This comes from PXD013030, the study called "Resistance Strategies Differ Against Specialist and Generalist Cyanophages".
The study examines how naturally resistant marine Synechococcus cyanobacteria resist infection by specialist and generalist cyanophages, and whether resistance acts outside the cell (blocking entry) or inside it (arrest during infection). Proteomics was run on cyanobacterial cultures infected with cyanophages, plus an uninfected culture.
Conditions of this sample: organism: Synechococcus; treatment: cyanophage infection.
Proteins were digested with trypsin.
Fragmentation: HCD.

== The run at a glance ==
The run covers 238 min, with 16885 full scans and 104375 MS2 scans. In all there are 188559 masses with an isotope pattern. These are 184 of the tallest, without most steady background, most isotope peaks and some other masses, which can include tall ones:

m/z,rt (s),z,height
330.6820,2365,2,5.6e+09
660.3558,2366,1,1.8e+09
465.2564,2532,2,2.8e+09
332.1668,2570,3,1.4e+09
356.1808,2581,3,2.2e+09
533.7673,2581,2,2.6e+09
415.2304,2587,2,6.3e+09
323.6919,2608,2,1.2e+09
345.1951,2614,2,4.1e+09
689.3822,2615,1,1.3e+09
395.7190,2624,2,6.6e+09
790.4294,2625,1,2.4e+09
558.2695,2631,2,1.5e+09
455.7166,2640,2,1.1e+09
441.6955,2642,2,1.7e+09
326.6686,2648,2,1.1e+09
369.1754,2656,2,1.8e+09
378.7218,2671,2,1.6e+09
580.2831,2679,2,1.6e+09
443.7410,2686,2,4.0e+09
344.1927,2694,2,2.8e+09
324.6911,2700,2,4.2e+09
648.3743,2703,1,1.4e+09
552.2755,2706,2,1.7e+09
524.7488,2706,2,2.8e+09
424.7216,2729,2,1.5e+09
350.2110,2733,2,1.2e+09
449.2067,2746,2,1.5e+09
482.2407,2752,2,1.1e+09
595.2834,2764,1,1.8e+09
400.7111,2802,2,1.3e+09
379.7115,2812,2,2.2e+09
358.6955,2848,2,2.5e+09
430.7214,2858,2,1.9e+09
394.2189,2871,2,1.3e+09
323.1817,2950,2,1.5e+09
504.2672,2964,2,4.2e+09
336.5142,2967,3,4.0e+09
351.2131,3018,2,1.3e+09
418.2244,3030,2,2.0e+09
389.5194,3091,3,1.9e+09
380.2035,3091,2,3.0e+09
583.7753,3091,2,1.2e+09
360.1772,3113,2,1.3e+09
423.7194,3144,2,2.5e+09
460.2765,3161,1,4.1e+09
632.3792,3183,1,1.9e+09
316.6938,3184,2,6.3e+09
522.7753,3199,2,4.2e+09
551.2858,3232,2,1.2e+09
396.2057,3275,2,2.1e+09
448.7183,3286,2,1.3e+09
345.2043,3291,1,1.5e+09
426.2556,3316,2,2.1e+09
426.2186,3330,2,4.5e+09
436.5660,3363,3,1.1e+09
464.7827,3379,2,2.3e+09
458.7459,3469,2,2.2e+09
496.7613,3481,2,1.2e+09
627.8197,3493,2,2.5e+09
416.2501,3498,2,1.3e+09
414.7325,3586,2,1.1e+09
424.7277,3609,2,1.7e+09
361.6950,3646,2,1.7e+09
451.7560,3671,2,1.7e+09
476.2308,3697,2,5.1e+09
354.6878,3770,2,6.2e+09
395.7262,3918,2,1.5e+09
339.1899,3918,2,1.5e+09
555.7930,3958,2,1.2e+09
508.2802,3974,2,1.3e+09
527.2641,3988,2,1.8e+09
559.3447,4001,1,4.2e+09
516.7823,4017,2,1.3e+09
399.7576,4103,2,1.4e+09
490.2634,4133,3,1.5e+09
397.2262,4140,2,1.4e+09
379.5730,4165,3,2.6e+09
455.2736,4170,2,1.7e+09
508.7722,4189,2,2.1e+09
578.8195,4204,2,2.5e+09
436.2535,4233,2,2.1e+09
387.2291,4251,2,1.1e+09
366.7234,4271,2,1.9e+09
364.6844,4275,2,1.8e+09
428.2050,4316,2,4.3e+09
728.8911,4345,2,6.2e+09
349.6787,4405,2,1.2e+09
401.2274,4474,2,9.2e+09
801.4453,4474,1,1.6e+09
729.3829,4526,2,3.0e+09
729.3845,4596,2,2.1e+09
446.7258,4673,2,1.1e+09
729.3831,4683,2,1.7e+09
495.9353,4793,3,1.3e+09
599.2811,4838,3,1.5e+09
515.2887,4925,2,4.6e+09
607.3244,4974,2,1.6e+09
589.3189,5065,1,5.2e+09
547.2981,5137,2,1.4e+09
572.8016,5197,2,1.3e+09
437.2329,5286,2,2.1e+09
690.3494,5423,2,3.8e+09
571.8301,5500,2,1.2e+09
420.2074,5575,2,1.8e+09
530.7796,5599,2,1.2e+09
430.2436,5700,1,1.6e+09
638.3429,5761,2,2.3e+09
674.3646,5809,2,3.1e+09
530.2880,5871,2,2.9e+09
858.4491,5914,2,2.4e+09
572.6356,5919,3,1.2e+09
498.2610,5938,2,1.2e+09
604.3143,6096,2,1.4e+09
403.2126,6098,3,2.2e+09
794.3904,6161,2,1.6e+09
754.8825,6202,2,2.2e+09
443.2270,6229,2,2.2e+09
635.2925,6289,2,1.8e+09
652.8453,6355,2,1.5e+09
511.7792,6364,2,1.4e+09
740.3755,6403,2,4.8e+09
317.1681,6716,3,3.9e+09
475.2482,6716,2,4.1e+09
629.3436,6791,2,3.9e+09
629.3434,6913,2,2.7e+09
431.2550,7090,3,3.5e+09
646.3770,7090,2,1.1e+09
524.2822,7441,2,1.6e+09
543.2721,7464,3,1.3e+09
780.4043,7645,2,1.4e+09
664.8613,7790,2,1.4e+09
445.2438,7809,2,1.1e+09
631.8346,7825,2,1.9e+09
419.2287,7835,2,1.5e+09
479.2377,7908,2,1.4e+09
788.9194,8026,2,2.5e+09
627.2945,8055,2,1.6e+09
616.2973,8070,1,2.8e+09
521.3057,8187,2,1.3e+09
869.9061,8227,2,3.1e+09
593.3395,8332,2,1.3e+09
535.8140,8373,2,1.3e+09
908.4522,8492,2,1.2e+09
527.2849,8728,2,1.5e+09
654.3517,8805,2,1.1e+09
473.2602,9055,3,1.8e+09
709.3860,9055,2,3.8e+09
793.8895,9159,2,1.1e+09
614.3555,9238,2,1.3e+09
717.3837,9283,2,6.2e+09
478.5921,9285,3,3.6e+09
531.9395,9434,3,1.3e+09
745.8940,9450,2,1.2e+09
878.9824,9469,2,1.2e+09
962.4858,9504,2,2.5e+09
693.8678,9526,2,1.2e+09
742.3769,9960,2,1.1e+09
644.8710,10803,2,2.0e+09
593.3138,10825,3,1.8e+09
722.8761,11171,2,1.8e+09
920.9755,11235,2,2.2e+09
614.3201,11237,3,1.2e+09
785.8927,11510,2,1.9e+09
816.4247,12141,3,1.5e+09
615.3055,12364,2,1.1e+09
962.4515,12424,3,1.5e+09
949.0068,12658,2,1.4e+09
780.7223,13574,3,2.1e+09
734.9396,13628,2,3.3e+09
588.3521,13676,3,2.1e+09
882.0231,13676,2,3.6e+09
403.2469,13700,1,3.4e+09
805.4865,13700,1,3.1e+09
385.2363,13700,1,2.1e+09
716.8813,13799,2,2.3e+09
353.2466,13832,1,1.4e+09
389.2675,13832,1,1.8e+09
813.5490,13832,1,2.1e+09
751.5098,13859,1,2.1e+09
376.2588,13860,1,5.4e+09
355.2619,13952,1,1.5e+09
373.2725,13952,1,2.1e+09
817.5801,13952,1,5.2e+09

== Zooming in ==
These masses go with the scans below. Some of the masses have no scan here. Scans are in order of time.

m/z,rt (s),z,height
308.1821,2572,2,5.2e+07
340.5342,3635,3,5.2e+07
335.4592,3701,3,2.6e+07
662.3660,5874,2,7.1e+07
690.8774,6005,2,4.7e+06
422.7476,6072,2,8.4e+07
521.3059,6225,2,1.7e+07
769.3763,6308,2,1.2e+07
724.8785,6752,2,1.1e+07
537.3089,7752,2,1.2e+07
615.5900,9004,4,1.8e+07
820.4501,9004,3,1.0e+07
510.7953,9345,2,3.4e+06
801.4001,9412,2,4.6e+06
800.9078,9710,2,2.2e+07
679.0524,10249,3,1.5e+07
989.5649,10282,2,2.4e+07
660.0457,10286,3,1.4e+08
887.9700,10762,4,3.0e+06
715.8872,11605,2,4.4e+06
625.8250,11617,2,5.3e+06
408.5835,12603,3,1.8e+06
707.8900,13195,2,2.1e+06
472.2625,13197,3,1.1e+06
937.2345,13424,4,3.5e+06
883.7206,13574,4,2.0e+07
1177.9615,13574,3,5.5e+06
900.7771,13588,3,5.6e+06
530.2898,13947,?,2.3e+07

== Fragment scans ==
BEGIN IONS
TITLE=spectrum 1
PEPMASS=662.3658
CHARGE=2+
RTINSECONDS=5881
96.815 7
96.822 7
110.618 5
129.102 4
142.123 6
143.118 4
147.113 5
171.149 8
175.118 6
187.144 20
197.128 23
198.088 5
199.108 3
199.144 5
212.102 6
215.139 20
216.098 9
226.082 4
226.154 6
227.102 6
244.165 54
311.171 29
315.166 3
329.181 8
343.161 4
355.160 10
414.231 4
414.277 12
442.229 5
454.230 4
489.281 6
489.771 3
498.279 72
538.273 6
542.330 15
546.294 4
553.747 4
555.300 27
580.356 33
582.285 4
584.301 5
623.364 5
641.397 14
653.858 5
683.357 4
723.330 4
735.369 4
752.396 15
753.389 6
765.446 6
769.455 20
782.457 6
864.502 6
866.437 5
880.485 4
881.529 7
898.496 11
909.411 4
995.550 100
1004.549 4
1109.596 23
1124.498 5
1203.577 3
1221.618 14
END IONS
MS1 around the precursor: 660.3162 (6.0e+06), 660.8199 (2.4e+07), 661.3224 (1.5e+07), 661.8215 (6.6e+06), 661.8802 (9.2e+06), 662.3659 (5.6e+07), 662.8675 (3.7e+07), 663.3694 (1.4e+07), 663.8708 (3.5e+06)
Matches:
1. LTNPEQVQGLPK [0.99]
Peak identities: 129.102 -> y(1)-18; 147.113 -> y(1); 187.144 -> a(2); 197.128 -> b(2)-18; 198.088 -> int TN-18; 199.108 -> int PE-28; 212.102 -> int NP; 215.139 -> b(2); 216.098 -> int TN; 226.154 -> y(2)-18; 227.102 -> int PE; 244.165 -> y(2); 311.171 -> b(3)-18; 329.181 -> b(3); 355.160 -> int PEQ; 454.230 -> int PEQV; 489.771 -> y(9)-17^2; 498.279 -> y(9)^2; 542.330 -> y(5); 546.294 -> y(10)-18^2; 555.300 -> y(10)^2; 582.285 -> int PEQVQ; 641.397 -> y(6); 653.858 -> parent-17^2; 769.455 -> y(7); 880.485 -> y(8)-18; 898.496 -> y(8); 995.550 -> y(9); 1109.596 -> y(10)

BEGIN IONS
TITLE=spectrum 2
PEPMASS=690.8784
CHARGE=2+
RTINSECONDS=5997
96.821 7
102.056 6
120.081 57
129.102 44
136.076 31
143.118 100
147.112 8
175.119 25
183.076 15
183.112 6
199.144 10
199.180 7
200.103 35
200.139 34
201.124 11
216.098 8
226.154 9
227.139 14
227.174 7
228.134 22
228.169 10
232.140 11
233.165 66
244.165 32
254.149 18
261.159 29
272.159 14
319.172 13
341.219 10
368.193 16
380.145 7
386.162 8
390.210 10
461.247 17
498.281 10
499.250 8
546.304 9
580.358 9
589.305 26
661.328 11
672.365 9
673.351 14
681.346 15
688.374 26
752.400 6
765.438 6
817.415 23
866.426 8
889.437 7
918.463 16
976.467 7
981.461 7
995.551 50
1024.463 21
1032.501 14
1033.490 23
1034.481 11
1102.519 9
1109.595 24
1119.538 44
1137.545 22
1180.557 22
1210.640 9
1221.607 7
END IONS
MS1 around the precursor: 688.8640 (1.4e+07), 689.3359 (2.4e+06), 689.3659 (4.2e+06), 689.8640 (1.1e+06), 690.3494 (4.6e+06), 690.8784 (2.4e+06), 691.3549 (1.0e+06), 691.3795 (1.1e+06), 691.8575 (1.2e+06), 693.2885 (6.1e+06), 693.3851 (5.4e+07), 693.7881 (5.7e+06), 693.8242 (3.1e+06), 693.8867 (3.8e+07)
Matches:
1. [Carbamidomethyl]-LTNPEQVQGLPK [0.35]
Peak identities: 102.056 -> imm. E; 129.102 -> y(1)-18; 143.118 -> a(1); 147.112 -> y(1); 226.154 -> y(2)-18; 227.139 -> y(2)-17; 244.165 -> y(2); 254.149 -> b(2)-18; 272.159 -> b(2); 368.193 -> b(3)-18; 498.281 -> y(9)^2; 995.551 -> y(9); 1109.595 -> y(10); 1210.640 -> y(11)

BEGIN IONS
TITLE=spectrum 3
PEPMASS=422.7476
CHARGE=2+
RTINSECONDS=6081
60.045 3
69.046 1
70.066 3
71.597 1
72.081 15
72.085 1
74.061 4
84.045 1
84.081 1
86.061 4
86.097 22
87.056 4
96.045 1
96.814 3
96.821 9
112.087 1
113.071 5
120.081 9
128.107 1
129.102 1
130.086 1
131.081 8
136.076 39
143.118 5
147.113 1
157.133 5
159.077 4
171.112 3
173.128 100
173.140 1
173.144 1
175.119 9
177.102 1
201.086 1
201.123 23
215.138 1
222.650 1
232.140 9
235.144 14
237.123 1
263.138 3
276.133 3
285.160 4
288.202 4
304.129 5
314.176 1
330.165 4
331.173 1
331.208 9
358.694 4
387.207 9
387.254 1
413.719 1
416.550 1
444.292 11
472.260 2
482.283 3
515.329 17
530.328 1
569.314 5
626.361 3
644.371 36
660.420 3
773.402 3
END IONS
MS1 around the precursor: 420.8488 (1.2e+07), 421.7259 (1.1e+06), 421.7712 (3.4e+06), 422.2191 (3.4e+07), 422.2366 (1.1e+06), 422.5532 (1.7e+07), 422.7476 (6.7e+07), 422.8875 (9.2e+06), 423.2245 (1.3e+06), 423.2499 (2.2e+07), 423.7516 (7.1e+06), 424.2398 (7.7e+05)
Matches:
1. SIEALVGR [0.99]
Peak identities: 60.045 -> a(1); 72.081 -> imm. V; 84.045 -> imm. E-18; 86.097 -> imm. L/I; 112.087 -> imm. R-17; 173.128 -> a(2); 175.119 -> y(1); 201.086 -> int EA; 201.123 -> b(2); 222.650 -> y(4)^2; 232.140 -> y(2); 330.165 -> b(3); 331.208 -> y(3); 444.292 -> y(4); 515.329 -> y(5); 626.361 -> y(6)-18; 644.371 -> y(6)

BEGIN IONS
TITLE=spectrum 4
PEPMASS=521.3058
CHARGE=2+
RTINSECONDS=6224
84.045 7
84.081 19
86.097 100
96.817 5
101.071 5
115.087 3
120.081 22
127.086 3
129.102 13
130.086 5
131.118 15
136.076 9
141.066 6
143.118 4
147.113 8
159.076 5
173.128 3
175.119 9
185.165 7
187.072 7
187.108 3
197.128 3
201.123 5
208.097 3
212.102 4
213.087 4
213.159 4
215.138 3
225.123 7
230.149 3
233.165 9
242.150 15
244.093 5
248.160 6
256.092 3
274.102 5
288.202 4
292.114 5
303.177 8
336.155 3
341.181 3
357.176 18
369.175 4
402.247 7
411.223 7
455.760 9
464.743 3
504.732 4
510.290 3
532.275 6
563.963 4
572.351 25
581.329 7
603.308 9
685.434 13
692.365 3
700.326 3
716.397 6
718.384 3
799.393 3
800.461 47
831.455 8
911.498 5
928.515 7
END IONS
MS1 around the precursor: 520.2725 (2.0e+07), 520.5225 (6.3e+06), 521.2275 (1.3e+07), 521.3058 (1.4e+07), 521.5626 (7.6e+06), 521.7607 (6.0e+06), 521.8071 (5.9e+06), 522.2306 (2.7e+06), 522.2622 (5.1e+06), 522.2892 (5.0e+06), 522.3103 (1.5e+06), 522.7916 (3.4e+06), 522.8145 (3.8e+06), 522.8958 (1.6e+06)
Matches:
1. IQDIGLVGAR [0.99]
Peak identities: 84.045 -> imm. Q-17; 86.097 -> imm. L/I; 101.071 -> imm. Q; 175.119 -> y(1); 185.165 -> int LV-28; 213.159 -> int LV; 225.123 -> b(2)-17; 242.150 -> b(2); 244.093 -> int QD; 303.177 -> y(3); 357.176 -> b(3); 402.247 -> y(4); 455.760 -> y(9)-18^2; 572.351 -> y(6); 685.434 -> y(7); 800.461 -> y(8); 911.498 -> y(9)-17; 928.515 -> y(9)

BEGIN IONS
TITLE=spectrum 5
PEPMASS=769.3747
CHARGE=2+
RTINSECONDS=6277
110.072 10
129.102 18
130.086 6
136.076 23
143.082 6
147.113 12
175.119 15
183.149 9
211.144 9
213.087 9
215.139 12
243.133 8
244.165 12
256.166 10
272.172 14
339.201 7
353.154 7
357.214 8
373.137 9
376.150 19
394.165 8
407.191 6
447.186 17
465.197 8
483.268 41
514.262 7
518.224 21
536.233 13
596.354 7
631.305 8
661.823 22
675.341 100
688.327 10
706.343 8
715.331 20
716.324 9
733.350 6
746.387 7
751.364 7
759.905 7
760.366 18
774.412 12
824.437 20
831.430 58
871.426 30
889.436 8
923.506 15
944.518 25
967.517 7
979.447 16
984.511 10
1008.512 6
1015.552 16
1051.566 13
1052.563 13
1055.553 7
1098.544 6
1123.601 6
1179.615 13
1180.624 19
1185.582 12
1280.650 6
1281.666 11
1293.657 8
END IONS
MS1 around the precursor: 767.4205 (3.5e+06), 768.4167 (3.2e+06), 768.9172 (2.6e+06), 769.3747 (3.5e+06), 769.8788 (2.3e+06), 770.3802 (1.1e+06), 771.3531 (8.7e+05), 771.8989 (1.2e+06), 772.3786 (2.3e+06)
Matches:
1. NTHSMADSYSLAIK [0.90]
Peak identities: 110.072 -> imm. H; 129.102 -> y(1)-18; 130.086 -> y(1)-17; 136.076 -> imm. Y; 147.113 -> y(1); 353.154 -> b(3); 661.823 -> y(12)^2; 760.366 -> parent-18^2; 967.517 -> y(9); 1098.544 -> y(10); 1185.582 -> y(11)

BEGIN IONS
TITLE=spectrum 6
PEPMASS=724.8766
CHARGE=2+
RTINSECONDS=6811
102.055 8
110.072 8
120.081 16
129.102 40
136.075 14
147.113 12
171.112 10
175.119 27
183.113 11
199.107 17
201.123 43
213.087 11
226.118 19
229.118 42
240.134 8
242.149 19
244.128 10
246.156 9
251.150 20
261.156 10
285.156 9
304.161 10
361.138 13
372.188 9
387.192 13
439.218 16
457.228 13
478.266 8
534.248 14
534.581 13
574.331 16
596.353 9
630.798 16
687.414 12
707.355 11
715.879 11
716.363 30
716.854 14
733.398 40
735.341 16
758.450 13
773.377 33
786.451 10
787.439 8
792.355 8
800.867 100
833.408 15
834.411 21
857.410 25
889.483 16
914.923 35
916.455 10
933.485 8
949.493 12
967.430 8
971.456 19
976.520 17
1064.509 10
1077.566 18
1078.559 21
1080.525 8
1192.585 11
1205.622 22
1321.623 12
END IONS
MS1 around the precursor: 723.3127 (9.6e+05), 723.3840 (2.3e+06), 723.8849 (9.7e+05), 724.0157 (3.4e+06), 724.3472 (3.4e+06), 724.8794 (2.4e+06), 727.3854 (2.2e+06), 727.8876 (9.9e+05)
Matches:
1. DKGATSGVPFNLSR [0.90]
Peak identities: 120.081 -> imm. F; 175.119 -> y(1); 226.118 -> b(2)-18; 244.128 -> b(2); 372.188 -> b(4); 715.879 -> parent-18^2; 716.363 -> b(8); 733.398 -> y(6); 889.483 -> y(8); 976.520 -> y(9); 1077.566 -> y(10); 1205.622 -> y(12)

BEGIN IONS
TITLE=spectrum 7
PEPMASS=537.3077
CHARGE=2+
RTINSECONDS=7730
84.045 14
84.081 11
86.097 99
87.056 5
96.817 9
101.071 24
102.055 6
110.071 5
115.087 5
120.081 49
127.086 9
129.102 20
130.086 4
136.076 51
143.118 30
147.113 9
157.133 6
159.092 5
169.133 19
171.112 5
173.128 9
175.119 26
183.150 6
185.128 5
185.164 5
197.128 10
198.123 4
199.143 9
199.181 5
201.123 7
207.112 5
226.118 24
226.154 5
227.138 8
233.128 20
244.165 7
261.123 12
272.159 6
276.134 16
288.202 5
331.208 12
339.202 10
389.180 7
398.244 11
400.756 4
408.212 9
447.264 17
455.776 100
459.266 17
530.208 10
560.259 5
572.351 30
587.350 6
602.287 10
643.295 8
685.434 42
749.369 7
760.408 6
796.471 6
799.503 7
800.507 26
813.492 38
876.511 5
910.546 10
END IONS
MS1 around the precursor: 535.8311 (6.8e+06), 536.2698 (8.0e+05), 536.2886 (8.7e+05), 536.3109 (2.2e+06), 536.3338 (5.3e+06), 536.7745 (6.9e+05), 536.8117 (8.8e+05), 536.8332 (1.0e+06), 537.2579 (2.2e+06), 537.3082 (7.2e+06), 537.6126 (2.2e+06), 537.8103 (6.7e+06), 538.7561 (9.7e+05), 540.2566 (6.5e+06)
Matches:
1. YPQLLQGVR [0.99]
Peak identities: 84.045 -> imm. Q-17; 86.097 -> imm. L/I; 101.071 -> imm. Q; 136.076 -> imm. Y; 175.119 -> y(1); 198.123 -> int PQ-28; 226.118 -> int PQ; 233.128 -> a(2); 261.123 -> b(2); 331.208 -> y(3); 339.202 -> int PQL; 389.180 -> b(3); 447.264 -> y(8)-17^2; 455.776 -> y(8)^2; 459.266 -> y(4); 572.351 -> y(5); 685.434 -> y(6); 796.471 -> y(7)-17; 813.492 -> y(7); 910.546 -> y(8)

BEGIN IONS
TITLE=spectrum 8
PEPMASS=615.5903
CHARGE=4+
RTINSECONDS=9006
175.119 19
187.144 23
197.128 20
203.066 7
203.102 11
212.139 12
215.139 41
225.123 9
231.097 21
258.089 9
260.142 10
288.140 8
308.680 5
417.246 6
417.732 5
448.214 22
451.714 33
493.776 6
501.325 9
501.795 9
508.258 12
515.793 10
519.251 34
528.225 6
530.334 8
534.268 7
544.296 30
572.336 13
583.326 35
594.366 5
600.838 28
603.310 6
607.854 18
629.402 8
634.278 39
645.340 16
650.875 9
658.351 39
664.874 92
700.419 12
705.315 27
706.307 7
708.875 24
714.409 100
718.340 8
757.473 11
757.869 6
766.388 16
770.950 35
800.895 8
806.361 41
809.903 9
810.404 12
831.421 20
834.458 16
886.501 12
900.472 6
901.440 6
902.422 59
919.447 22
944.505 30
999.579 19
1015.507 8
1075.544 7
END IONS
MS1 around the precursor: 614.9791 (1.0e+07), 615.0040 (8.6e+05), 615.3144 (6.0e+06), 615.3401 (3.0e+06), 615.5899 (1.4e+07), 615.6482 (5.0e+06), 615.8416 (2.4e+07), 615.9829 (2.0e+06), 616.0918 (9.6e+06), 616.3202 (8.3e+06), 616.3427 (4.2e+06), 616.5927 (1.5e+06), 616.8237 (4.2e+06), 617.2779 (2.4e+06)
Matches:
1. AVATRPTHPVLANVLLTADAGTDR [0.99]
Peak identities: 175.119 -> y(1); 187.144 -> int LT-28; 197.128 -> int PV; 215.139 -> int LT; 417.732 -> b(8)^2; 448.214 -> y(4); 451.714 -> y(9)-17^2; 508.258 -> y(10)-17^2; 515.793 -> b(10)^2; 519.251 -> y(5); 572.336 -> b(11)^2; 607.854 -> b(12)^2; 634.278 -> y(6); 664.874 -> b(13)^2; 705.315 -> y(7); 714.409 -> b(14)^2; 770.950 -> b(15)^2; 806.361 -> y(8); 834.458 -> b(8); 901.440 -> y(9)-18; 902.422 -> y(9)-17; 919.447 -> y(9); 1015.507 -> y(10)-17

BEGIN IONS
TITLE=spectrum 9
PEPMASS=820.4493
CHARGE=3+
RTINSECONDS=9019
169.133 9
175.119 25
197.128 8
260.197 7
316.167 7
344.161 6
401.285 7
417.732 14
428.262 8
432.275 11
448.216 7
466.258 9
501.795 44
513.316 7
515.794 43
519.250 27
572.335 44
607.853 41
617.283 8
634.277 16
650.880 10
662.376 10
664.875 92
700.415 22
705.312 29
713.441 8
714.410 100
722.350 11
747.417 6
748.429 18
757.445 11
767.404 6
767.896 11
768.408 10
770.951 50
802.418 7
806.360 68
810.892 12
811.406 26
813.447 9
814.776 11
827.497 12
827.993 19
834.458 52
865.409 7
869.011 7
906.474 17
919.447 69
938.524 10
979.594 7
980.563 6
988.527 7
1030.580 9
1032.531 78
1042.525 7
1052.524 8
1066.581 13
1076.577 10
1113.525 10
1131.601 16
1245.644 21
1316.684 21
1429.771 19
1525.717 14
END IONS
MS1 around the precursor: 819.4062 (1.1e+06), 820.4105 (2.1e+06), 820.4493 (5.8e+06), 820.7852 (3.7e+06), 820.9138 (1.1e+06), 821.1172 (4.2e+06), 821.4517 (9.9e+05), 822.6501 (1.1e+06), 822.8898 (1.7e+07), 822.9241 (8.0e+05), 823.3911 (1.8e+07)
Same neutral mass as scan 8, in a different charge state and at about the same time. The peaks in common include that scan's b(15)^2, y(1), y(4), y(5), y(6), y(7), y(8) and y(9).
Matches:
1. AVATRPTHPVLANVLLTADAGTDR [0.99]
Peak identities: 169.133 -> int PV-28; 175.119 -> y(1); 197.128 -> int PV; 417.732 -> b(8)^2; 428.262 -> int VATR; 448.216 -> y(4); 466.258 -> b(9)^2; 515.794 -> b(10)^2; 519.250 -> y(5); 572.335 -> b(11)^2; 607.853 -> b(12)^2; 634.277 -> y(6); 664.875 -> b(13)^2; 705.312 -> y(7); 714.410 -> b(14)^2; 770.951 -> b(15)^2; 806.360 -> y(8); 813.447 -> y(16)^2; 814.776 -> parent-17^3; 827.497 -> b(16)^2; 827.993 -> b(16)^2 isotope; 834.458 -> b(8); 869.011 -> b(17)-18^2; 919.447 -> y(9); 1030.580 -> b(10); 1032.531 -> y(10); 1131.601 -> y(11); 1245.644 -> y(12); 1316.684 -> y(13); 1429.771 -> y(14)

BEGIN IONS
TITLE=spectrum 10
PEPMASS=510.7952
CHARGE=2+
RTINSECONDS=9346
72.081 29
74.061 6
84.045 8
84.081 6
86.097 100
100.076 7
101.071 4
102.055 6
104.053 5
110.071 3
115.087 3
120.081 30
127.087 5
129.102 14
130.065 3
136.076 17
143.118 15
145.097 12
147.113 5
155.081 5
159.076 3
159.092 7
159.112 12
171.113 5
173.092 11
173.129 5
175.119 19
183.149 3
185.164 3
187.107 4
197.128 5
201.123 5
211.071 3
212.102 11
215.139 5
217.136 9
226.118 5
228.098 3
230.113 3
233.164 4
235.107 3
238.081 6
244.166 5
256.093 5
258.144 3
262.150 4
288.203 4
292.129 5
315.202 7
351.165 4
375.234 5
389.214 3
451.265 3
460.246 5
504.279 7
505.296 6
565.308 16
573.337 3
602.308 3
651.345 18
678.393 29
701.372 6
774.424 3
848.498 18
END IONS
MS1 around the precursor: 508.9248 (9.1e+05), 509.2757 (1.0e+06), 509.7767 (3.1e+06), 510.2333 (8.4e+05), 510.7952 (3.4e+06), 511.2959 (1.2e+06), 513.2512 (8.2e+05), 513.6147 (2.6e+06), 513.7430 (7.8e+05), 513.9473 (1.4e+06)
Matches:
1. ATGILNYLR [0.99]
Peak identities: 74.061 -> imm. T; 86.097 -> imm. L/I; 136.076 -> imm. Y; 143.118 -> int GI-28; 145.097 -> a(2); 155.081 -> b(2)-18; 159.076 -> int TG; 171.113 -> int GI; 173.092 -> b(2); 175.119 -> y(1); 212.102 -> b(3)-18; 230.113 -> b(3); 288.203 -> y(2); 451.265 -> y(3); 504.279 -> int ILNY; 565.308 -> y(4); 678.393 -> y(5); 848.498 -> y(7)

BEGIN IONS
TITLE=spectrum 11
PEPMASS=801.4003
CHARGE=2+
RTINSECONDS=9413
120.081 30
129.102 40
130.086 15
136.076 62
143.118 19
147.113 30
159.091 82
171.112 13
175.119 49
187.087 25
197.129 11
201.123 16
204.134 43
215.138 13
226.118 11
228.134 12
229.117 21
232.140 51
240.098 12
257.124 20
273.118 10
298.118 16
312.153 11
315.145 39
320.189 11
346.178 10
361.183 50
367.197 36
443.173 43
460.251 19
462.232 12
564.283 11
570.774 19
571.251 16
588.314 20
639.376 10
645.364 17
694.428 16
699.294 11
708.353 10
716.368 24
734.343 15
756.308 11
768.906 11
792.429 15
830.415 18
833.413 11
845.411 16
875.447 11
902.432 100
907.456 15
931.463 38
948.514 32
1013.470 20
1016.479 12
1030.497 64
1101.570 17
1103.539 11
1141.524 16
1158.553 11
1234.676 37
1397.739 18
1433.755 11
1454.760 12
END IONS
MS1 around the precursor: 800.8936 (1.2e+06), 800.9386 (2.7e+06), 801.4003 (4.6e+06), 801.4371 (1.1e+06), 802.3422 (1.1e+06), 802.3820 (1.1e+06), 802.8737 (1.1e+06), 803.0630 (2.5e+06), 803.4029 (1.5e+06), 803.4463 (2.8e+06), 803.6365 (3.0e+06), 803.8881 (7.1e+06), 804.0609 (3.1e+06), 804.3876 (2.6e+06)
Matches:
1. VESGQAVN[Deamidated]DLNWLR [0.55]
2. VESGQAVNDLN[Deamidated]WLR [0.10]
Too few site-determining ions to place the modification firmly.
Peak identities for the leading candidate: 159.091 -> imm. W; 175.119 -> y(1); 201.123 -> a(2); 229.117 -> b(2); 931.463 -> y(7); 1101.570 -> y(9)

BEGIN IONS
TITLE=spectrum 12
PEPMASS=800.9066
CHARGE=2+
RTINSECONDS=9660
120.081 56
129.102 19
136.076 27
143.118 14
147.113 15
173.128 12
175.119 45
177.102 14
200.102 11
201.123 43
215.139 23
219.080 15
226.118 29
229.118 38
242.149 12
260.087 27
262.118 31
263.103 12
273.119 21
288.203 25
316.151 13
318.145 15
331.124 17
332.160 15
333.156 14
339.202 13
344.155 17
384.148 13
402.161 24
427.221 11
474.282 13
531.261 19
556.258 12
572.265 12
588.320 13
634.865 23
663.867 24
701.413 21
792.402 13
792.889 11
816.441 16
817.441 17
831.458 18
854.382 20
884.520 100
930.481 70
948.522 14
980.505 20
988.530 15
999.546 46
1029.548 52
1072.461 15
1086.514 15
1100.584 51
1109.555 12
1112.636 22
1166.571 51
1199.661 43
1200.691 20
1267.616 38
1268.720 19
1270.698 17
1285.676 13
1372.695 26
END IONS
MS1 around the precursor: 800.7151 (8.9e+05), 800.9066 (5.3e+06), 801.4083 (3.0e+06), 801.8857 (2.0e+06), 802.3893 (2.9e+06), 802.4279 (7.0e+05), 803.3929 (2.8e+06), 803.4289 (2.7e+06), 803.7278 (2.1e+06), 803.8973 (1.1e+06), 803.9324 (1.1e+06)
Matches:
1. VESGQAVNDLNWLR [0.99]
Peak identities: 175.119 -> y(1); 201.123 -> a(2); 229.118 -> b(2); 273.119 -> int SGQ; 288.203 -> y(2); 316.151 -> b(3); 344.155 -> int SGQA; 402.161 -> int ESGQ; 474.282 -> y(3); 572.265 -> b(6); 588.320 -> y(4); 701.413 -> y(5); 792.402 -> parent-17^2; 816.441 -> y(6); 930.481 -> y(7); 1029.548 -> y(8); 1100.584 -> y(9); 1285.676 -> y(11); 1372.695 -> y(12)

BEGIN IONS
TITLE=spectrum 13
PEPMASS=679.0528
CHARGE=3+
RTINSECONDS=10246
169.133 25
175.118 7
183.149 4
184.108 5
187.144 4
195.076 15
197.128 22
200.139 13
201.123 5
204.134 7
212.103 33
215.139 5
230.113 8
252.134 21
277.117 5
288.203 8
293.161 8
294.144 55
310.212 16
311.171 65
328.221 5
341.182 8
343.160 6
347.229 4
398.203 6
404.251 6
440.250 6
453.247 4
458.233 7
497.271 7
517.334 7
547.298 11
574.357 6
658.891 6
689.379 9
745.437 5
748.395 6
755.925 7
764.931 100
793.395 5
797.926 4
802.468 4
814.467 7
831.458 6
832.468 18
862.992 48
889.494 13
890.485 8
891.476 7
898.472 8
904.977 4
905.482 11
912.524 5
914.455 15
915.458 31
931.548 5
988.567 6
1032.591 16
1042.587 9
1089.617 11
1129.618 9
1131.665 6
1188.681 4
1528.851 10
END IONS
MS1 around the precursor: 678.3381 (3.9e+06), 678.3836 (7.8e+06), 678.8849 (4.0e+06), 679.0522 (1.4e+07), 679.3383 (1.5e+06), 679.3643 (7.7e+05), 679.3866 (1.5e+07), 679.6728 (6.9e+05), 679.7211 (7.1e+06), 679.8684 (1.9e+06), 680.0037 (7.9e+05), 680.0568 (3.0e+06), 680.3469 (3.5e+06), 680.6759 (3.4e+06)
Matches: no peptide assigned

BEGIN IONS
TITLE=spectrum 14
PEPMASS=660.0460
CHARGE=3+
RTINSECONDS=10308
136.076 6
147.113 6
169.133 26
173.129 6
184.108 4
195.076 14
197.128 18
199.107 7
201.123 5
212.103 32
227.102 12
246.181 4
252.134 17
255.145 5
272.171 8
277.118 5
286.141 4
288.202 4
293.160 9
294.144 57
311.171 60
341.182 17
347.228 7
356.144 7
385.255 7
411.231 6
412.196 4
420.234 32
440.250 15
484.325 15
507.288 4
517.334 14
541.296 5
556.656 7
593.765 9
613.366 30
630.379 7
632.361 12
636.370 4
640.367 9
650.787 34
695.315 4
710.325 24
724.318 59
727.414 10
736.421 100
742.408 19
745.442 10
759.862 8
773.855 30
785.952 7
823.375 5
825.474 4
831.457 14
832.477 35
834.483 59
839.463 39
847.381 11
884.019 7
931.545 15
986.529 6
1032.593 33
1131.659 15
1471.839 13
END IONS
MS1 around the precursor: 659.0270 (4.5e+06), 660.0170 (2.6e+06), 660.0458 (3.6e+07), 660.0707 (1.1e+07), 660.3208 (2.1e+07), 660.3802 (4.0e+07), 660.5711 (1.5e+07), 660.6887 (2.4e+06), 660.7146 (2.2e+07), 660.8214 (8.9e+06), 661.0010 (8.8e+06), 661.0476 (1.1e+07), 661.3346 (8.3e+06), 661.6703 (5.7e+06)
Matches:
1. NPVPVPDKVTVSLDGLTVK [0.99]
Peak identities: 147.113 -> y(1); 169.133 -> int PV-28; 173.129 -> int VT-28; 184.108 -> a(2); 195.076 -> b(2)-17; 197.128 -> int PV; 201.123 -> int VT; 212.103 -> b(2); 246.181 -> y(2); 286.141 -> int LDG; 293.160 -> b(3)-18; 294.144 -> b(3)-17; 311.171 -> b(3); 341.182 -> int PDK; 347.228 -> y(3); 440.250 -> int VPDK; 507.288 -> b(5); 517.334 -> y(5); 541.296 -> int PDKVT; 556.656 -> y(16)^3; 630.379 -> y(12)^2; 632.361 -> y(6); 636.370 -> int PVPDKV; 640.367 -> int PDKVTV; 727.414 -> y(14)-18^2; 736.421 -> y(14)^2; 745.442 -> y(7); 785.952 -> y(15)^2; 825.474 -> y(16)-18^2; 832.477 -> y(8); 834.483 -> y(16)^2; 884.019 -> y(17)^2; 931.545 -> y(9); 1032.593 -> y(10); 1131.659 -> y(11); 1471.839 -> y(14)

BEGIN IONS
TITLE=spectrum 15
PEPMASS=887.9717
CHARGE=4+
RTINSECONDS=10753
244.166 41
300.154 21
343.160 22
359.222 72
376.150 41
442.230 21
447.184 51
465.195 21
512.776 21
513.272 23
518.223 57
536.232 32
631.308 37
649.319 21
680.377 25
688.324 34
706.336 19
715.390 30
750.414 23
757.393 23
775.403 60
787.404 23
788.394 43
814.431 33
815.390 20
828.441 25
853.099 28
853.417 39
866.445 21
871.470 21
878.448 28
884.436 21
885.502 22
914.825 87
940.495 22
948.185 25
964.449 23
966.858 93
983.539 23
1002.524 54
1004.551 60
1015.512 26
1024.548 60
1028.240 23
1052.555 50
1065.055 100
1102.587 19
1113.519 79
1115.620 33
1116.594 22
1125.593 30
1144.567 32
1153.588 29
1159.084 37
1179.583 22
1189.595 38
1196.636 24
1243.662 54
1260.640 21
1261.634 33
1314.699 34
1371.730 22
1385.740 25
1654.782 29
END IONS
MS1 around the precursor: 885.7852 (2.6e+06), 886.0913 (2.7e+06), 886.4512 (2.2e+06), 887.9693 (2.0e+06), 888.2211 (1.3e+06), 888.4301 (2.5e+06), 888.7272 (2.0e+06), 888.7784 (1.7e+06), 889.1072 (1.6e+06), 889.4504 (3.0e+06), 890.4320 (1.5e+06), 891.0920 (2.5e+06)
Matches:
1. ETYAALGVPTGSASRAVAIM[Oxidation]KAAAGALITNTNSQPK at M+2 [0.85]
Peak identities: 244.166 -> y(2); 343.160 -> int PTGS; 376.150 -> b(3)-18; 442.230 -> y(4)-17; 447.184 -> b(4)-18; 465.195 -> b(4); 518.223 -> b(5)-18; 536.232 -> b(5); 631.308 -> b(6)-18; 649.319 -> b(6); 688.324 -> b(7)-18; 706.336 -> b(7); 787.404 -> b(8)-18; 788.394 -> y(7); 866.445 -> y(17)^2; 871.470 -> parent-64^4; 884.436 -> b(9)-18; 914.825 -> y(28)^3; 966.858 -> y(30)^3; 1002.524 -> y(9); 1004.551 -> y(31)^3; 1028.240 -> y(32)^3; 1115.620 -> y(10); 1243.662 -> y(12); 1314.699 -> y(13); 1371.730 -> y(28)^2; 1385.740 -> y(14)

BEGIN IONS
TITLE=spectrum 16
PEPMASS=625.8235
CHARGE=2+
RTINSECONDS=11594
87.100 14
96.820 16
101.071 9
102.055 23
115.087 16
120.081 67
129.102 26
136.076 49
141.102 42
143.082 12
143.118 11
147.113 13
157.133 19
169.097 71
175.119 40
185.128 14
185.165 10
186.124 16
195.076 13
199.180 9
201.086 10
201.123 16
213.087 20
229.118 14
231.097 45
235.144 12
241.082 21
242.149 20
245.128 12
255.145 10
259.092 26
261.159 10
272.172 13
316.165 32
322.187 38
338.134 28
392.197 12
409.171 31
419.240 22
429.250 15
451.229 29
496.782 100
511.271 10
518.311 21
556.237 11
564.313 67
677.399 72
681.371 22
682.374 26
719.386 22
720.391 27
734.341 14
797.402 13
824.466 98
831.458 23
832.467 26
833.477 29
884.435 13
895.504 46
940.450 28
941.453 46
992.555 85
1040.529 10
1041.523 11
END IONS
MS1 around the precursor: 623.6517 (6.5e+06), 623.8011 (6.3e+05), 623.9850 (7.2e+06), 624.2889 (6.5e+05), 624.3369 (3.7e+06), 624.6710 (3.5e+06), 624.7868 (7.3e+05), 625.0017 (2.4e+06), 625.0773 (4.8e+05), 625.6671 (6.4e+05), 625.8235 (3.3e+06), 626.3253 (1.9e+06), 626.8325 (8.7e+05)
Matches:
1. EEPAFLLEFR [0.99]
Peak identities: 102.055 -> a(1); 120.081 -> imm. F; 141.102 -> int PA-28; 169.097 -> int PA; 175.119 -> y(1); 231.097 -> a(2); 241.082 -> b(2)-18; 259.092 -> b(2); 261.159 -> int FL; 316.165 -> int PAF; 322.187 -> y(2); 338.134 -> b(3)-18; 409.171 -> b(4)-18; 429.250 -> int PAFL; 451.229 -> y(3); 496.782 -> y(8)^2; 556.237 -> b(5)-18; 564.313 -> y(4); 677.399 -> y(5); 824.466 -> y(6); 895.504 -> y(7); 992.555 -> y(8)

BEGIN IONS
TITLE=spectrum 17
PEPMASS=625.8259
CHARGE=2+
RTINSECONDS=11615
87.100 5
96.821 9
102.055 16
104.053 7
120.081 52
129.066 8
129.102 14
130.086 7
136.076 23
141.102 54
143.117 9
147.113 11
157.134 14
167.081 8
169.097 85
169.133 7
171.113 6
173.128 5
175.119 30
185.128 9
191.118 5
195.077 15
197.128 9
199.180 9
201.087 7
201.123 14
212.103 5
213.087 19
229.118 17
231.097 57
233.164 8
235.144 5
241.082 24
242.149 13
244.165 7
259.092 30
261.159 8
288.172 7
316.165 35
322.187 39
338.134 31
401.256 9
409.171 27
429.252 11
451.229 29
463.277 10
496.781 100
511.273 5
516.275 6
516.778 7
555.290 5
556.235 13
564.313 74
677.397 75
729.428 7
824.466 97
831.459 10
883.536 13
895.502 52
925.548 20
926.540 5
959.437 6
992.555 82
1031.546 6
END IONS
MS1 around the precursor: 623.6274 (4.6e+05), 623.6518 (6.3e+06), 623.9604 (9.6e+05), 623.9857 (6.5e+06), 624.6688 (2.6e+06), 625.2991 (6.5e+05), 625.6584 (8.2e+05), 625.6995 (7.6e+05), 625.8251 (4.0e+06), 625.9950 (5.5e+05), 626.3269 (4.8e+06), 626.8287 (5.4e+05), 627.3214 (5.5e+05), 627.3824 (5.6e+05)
Same precursor as scan 16 and at about the same time. The peaks in common include that scan's y(2), y(3), y(4), y(5), y(6), y(7), y(8) and y(8)^2.
Matches:
1. EEPAFLLEFR [0.99]
Peak identities: 102.055 -> a(1); 120.081 -> imm. F; 141.102 -> int PA-28; 169.097 -> int PA; 175.119 -> y(1); 231.097 -> a(2); 233.164 -> int FL-28; 241.082 -> b(2)-18; 259.092 -> b(2); 261.159 -> int FL; 316.165 -> int PAF; 322.187 -> y(2); 338.134 -> b(3)-18; 409.171 -> b(4)-18; 429.252 -> int PAFL; 451.229 -> y(3); 496.781 -> y(8)^2; 556.235 -> b(5)-18; 564.313 -> y(4); 677.397 -> y(5); 824.466 -> y(6); 895.502 -> y(7); 992.555 -> y(8)

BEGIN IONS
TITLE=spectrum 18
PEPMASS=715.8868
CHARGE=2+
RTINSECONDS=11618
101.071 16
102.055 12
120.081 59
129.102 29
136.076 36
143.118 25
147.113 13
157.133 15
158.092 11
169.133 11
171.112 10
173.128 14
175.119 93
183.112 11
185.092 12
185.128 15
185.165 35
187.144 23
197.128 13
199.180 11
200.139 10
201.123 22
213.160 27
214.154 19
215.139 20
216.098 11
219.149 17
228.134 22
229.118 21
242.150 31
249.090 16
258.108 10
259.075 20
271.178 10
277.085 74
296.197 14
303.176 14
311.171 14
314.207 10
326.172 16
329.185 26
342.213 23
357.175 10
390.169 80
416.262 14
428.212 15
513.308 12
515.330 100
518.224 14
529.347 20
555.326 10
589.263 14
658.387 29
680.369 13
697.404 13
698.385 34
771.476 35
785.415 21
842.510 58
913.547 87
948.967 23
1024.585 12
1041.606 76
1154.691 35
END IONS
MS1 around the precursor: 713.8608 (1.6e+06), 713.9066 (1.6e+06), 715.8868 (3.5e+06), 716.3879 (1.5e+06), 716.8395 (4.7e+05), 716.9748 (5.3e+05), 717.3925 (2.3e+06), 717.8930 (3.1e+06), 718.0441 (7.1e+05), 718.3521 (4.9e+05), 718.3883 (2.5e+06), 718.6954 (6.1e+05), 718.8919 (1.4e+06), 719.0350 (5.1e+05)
Matches:
1. M[Oxidation]ELQAALELLQR [0.99]
Peak identities: 101.071 -> imm. Q; 102.055 -> imm. E; 157.133 -> int AL-28; 158.092 -> y(1)-17; 175.119 -> y(1); 185.128 -> int AL; 214.154 -> int LQ-28; 242.150 -> int LQ; 249.090 -> a(2); 259.075 -> b(2)-18; 277.085 -> b(2); 303.176 -> y(2); 326.172 -> b(3)-64; 390.169 -> b(3); 416.262 -> y(3); 518.224 -> b(4); 529.347 -> y(4); 589.263 -> b(5); 658.387 -> y(5); 771.476 -> y(6); 842.510 -> y(7); 913.547 -> y(8); 1024.585 -> y(9)-17; 1041.606 -> y(9); 1154.691 -> y(10)

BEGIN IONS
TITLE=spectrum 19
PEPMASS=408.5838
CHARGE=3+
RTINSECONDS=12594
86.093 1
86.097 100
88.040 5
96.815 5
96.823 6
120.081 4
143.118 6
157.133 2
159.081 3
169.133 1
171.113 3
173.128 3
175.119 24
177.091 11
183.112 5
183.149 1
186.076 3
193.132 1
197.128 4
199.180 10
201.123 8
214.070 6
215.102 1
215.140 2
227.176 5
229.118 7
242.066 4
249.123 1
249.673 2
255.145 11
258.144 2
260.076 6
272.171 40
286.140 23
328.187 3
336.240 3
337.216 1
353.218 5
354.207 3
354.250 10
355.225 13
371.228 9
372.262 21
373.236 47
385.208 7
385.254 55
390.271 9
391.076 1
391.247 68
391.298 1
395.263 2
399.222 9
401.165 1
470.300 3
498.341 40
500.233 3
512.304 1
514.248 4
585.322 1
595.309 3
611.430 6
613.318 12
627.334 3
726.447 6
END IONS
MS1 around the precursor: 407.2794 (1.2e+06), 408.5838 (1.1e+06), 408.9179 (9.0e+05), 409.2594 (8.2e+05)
Matches:
1. LDGLVDLIIPR [0.99]
Peak identities: 86.097 -> imm. L/I; 88.040 -> imm. D; 143.118 -> int GL-28; 171.113 -> int GL; 175.119 -> y(1); 193.132 -> y(3)^2; 199.180 -> int LI-28; 201.123 -> a(2); 215.102 -> int VD; 227.176 -> int LI; 229.118 -> b(2); 249.673 -> y(4)^2; 255.145 -> y(2)-17; 258.144 -> a(3); 272.171 -> y(2); 286.140 -> b(3); 328.187 -> int LVD; 371.228 -> a(4); 385.208 -> int DGLV; 385.254 -> y(3); 399.222 -> b(4); 498.341 -> y(4); 585.322 -> a(6); 595.309 -> b(6)-18; 613.318 -> b(6); 726.447 -> y(6)

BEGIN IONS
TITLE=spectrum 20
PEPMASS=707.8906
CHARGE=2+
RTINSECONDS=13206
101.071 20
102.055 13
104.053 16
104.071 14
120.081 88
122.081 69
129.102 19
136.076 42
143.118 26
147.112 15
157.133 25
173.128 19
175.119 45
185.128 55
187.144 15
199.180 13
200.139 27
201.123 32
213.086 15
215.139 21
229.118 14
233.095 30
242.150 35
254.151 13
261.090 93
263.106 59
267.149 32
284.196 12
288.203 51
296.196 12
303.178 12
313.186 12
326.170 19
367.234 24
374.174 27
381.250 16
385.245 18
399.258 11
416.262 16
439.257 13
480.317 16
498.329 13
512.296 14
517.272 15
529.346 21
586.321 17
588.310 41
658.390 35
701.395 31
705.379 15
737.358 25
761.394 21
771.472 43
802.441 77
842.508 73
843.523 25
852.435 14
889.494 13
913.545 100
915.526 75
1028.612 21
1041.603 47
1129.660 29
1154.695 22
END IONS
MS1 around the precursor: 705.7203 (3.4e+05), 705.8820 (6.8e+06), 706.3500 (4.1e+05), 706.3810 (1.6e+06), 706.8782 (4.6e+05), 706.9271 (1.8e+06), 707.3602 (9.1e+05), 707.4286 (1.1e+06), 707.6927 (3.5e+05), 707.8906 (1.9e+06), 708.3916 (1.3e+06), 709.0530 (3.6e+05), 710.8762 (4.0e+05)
Compared with scan 18, the neutral mass is about 15.99 Da lighter. The peaks in common include scan 18's y(3), y(4), y(5), y(6), y(7), y(8), y(9) and y(10). Moved by the same mass: that scan's b(2) to 261.090, b(3) to 374.174.
Matches:
1. MELQAALELLQR [0.99]
Peak identities: 101.071 -> imm. Q; 102.055 -> imm. E; 104.053 -> imm. M; 175.119 -> y(1); 233.095 -> a(2); 261.090 -> b(2); 303.178 -> y(2); 313.186 -> int LQA; 374.174 -> b(3); 416.262 -> y(3); 512.296 -> y(9)-18^2; 529.346 -> y(4); 658.390 -> y(5); 771.472 -> y(6); 842.508 -> y(7); 913.545 -> y(8); 1041.603 -> y(9); 1154.695 -> y(10)
Probably mixed in: LAVTLLTIANDIR, charge 2, m/z 706.93; its peaks: 185.128 -> b(2); 284.196 -> b(3); 288.203 -> y(2); 385.245 -> b(4); 498.329 -> b(5); 517.272 -> y(4); 588.310 -> y(5); 701.395 -> y(6); 802.441 -> y(7); 915.526 -> y(8); 1028.612 -> y(9); 1129.660 -> y(10)

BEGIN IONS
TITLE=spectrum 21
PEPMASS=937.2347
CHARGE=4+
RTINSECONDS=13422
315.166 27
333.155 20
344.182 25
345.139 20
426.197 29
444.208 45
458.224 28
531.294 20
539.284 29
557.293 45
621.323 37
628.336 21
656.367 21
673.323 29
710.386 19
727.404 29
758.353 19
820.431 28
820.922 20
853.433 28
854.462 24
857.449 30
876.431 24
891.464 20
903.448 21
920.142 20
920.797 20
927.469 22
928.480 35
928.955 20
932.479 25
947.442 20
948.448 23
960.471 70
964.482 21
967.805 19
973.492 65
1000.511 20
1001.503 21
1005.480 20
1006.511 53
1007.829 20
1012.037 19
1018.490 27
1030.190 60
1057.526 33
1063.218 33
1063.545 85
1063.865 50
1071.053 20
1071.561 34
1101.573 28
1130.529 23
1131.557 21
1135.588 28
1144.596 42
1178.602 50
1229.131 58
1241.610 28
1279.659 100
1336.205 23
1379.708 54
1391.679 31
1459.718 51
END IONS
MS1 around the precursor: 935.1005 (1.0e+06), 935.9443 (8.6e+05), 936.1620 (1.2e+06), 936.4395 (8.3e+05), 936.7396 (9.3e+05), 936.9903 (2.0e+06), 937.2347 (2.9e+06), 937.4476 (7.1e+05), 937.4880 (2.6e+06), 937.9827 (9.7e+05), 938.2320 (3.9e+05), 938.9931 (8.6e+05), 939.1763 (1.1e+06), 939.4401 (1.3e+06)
Matches:
1. VNTEIVAVC[Carbamidomethyl]SLTTSQQEETLKELLEAHVAATGSSK at M+2 [0.90]
Peak identities: 315.166 -> b(3); 344.182 -> int TEI; 345.139 -> int NTE; 426.197 -> b(4)-18; 444.208 -> b(4); 458.224 -> int NTEI; 539.284 -> b(5)-18; 557.293 -> b(5); 621.323 -> y(7); 656.367 -> b(6); 710.386 -> b(7)-17; 727.404 -> b(7); 853.433 -> y(24)^3; 857.449 -> y(9); 920.142 -> y(26)^3; 928.480 -> y(10); 932.479 -> parent-17^4; 973.492 -> y(27)^3; 1006.511 -> y(28)^3; 1030.190 -> y(29)^3; 1057.526 -> y(11); 1063.218 -> y(30)^3; 1063.545 -> y(30)^3 isotope; 1071.053 -> y(20)^2; 1071.561 -> y(20)^2 isotope; 1178.602 -> y(22)^2; 1229.131 -> y(23)^2; 1279.659 -> y(24)^2; 1336.205 -> y(25)^2; 1379.708 -> y(26)^2; 1459.718 -> y(27)^2

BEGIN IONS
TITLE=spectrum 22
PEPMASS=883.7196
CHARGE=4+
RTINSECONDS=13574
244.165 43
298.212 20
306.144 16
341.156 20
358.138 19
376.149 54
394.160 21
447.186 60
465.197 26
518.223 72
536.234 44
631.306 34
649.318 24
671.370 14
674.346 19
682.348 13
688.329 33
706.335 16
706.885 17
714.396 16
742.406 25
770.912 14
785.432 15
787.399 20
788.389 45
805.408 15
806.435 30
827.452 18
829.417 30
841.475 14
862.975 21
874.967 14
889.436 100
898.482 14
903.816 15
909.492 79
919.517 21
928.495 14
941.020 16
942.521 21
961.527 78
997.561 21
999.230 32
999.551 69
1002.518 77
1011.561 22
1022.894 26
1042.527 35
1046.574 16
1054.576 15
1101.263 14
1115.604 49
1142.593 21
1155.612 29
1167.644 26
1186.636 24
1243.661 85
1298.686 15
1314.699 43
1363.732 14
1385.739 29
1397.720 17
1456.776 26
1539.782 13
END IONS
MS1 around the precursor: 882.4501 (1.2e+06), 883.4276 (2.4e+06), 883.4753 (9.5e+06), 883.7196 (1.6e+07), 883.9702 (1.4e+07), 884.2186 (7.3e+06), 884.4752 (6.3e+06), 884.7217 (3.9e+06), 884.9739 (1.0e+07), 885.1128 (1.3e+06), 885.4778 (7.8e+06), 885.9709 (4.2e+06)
Matches:
1. ETYAALGVPTGSASRAVAIMKAAAGALITNTNSQPK at M+1 [0.85]
2. ETYAALGVPTGSASR[Deamidated]AVAIMKAAAGALITNTNSQPK [0.05]
The extra dalton could be deamidation or an isotope peak.
Peak identities for the leading candidate: 244.165 -> y(2); 298.212 -> int ALI; 306.144 -> int YAA; 376.149 -> b(3)-18; 394.160 -> b(3); 447.186 -> b(4)-18; 465.197 -> b(4); 518.223 -> b(5)-18; 536.234 -> b(5); 631.306 -> b(6)-18; 649.318 -> b(6); 674.346 -> y(6); 688.329 -> b(7)-18; 706.335 -> b(7); 787.399 -> b(8)-18; 788.389 -> y(7); 805.408 -> b(8); 889.436 -> y(8); 909.492 -> y(28)^3; 942.521 -> y(29)^3; 961.527 -> y(30)^3; 1002.518 -> y(9); 1022.894 -> y(32)^3; 1042.527 -> b(11)-18; 1046.574 -> y(33)^3; 1115.604 -> y(10); 1186.636 -> y(11); 1243.661 -> y(12); 1314.699 -> y(13); 1363.732 -> y(28)^2; 1385.739 -> y(14); 1456.776 -> y(15)

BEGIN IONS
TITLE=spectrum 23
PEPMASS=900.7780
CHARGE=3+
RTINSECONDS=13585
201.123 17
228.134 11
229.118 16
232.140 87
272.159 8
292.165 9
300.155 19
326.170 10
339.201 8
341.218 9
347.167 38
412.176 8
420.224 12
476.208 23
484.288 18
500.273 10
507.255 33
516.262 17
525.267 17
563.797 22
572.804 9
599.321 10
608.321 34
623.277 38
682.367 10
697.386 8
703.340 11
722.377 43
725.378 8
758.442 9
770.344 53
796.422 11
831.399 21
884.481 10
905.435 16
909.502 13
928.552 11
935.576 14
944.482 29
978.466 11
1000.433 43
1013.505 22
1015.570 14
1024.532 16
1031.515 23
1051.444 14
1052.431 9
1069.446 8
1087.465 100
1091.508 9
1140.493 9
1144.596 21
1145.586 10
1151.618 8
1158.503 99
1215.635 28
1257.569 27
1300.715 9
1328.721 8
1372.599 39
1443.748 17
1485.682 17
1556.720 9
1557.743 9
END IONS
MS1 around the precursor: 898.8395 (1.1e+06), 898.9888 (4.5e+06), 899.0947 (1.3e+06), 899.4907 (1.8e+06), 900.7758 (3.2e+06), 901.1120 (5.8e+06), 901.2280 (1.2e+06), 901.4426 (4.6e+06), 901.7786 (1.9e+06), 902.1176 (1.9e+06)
Matches:
1. AGYKPGEQISLALDVASTEFFEN[Deamidated]GR [0.99]
Peak identities: 201.123 -> int IS; 229.118 -> int LD; 232.140 -> y(2); 272.159 -> int SLA; 292.165 -> int YK; 300.155 -> int ALD; 347.167 -> y(3); 420.224 -> b(4); 476.208 -> y(4); 507.255 -> b(10)-18^2; 516.262 -> b(10)^2; 525.267 -> int PGEQI; 563.797 -> b(11)-18^2; 572.804 -> b(11)^2; 599.321 -> b(12)-18^2; 608.321 -> b(12)^2; 623.277 -> y(5); 703.340 -> b(7); 722.377 -> b(14)^2; 770.344 -> y(6); 831.399 -> b(8); 944.482 -> b(9); 1000.433 -> y(8); 1013.505 -> b(10)-18; 1031.515 -> b(10); 1087.465 -> y(9); 1140.493 -> y(10)-18; 1144.596 -> b(11); 1158.503 -> y(10); 1215.635 -> b(12); 1257.569 -> y(11); 1300.715 -> a(13); 1328.721 -> b(13); 1372.599 -> y(12); 1443.748 -> b(14); 1485.682 -> y(13); 1556.720 -> y(14)

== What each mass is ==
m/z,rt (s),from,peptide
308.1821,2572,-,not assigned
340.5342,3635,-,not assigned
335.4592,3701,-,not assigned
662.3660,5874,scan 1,LTNPEQVQGLPK
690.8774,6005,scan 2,[Carbamidomethyl]-LTNPEQVQGLPK (only a guess)
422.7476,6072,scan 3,SIEALVGR
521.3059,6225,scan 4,IQDIGLVGAR
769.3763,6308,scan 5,NTHSMADSYSLAIK
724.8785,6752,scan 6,DKGATSGVPFNLSR
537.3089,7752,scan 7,YPQLLQGVR
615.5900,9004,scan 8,AVATRPTHPVLANVLLTADAGTDR
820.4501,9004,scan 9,AVATRPTHPVLANVLLTADAGTDR
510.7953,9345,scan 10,ATGILNYLR
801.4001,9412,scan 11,VESGQAVN[Deamidated]DLNWLR (uncertain)
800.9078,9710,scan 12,VESGQAVNDLNWLR
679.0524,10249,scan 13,not assigned
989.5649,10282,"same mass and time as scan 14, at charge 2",NPVPVPDKVTVSLDGLTVK
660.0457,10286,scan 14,NPVPVPDKVTVSLDGLTVK
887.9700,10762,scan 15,ETYAALGVPTGSASRAVAIM[Oxidation]KAAAGALITNTNSQPK at M+2
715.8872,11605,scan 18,M[Oxidation]ELQAALELLQR
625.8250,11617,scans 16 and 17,EEPAFLLEFR
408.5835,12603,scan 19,LDGLVDLIIPR
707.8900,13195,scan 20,MELQAALELLQR
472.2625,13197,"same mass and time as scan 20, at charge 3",MELQAALELLQR
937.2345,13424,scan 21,VNTEIVAVC[Carbamidomethyl]SLTTSQQEETLKELLEAHVAATGSSK at M+2
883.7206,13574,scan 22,ETYAALGVPTGSASRAVAIMKAAAGALITNTNSQPK at M+1
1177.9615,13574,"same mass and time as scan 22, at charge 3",ETYAALGVPTGSASRAVAIMKAAAGALITNTNSQPK at M+1
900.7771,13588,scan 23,AGYKPGEQISLALDVASTEFFEN[Deamidated]GR
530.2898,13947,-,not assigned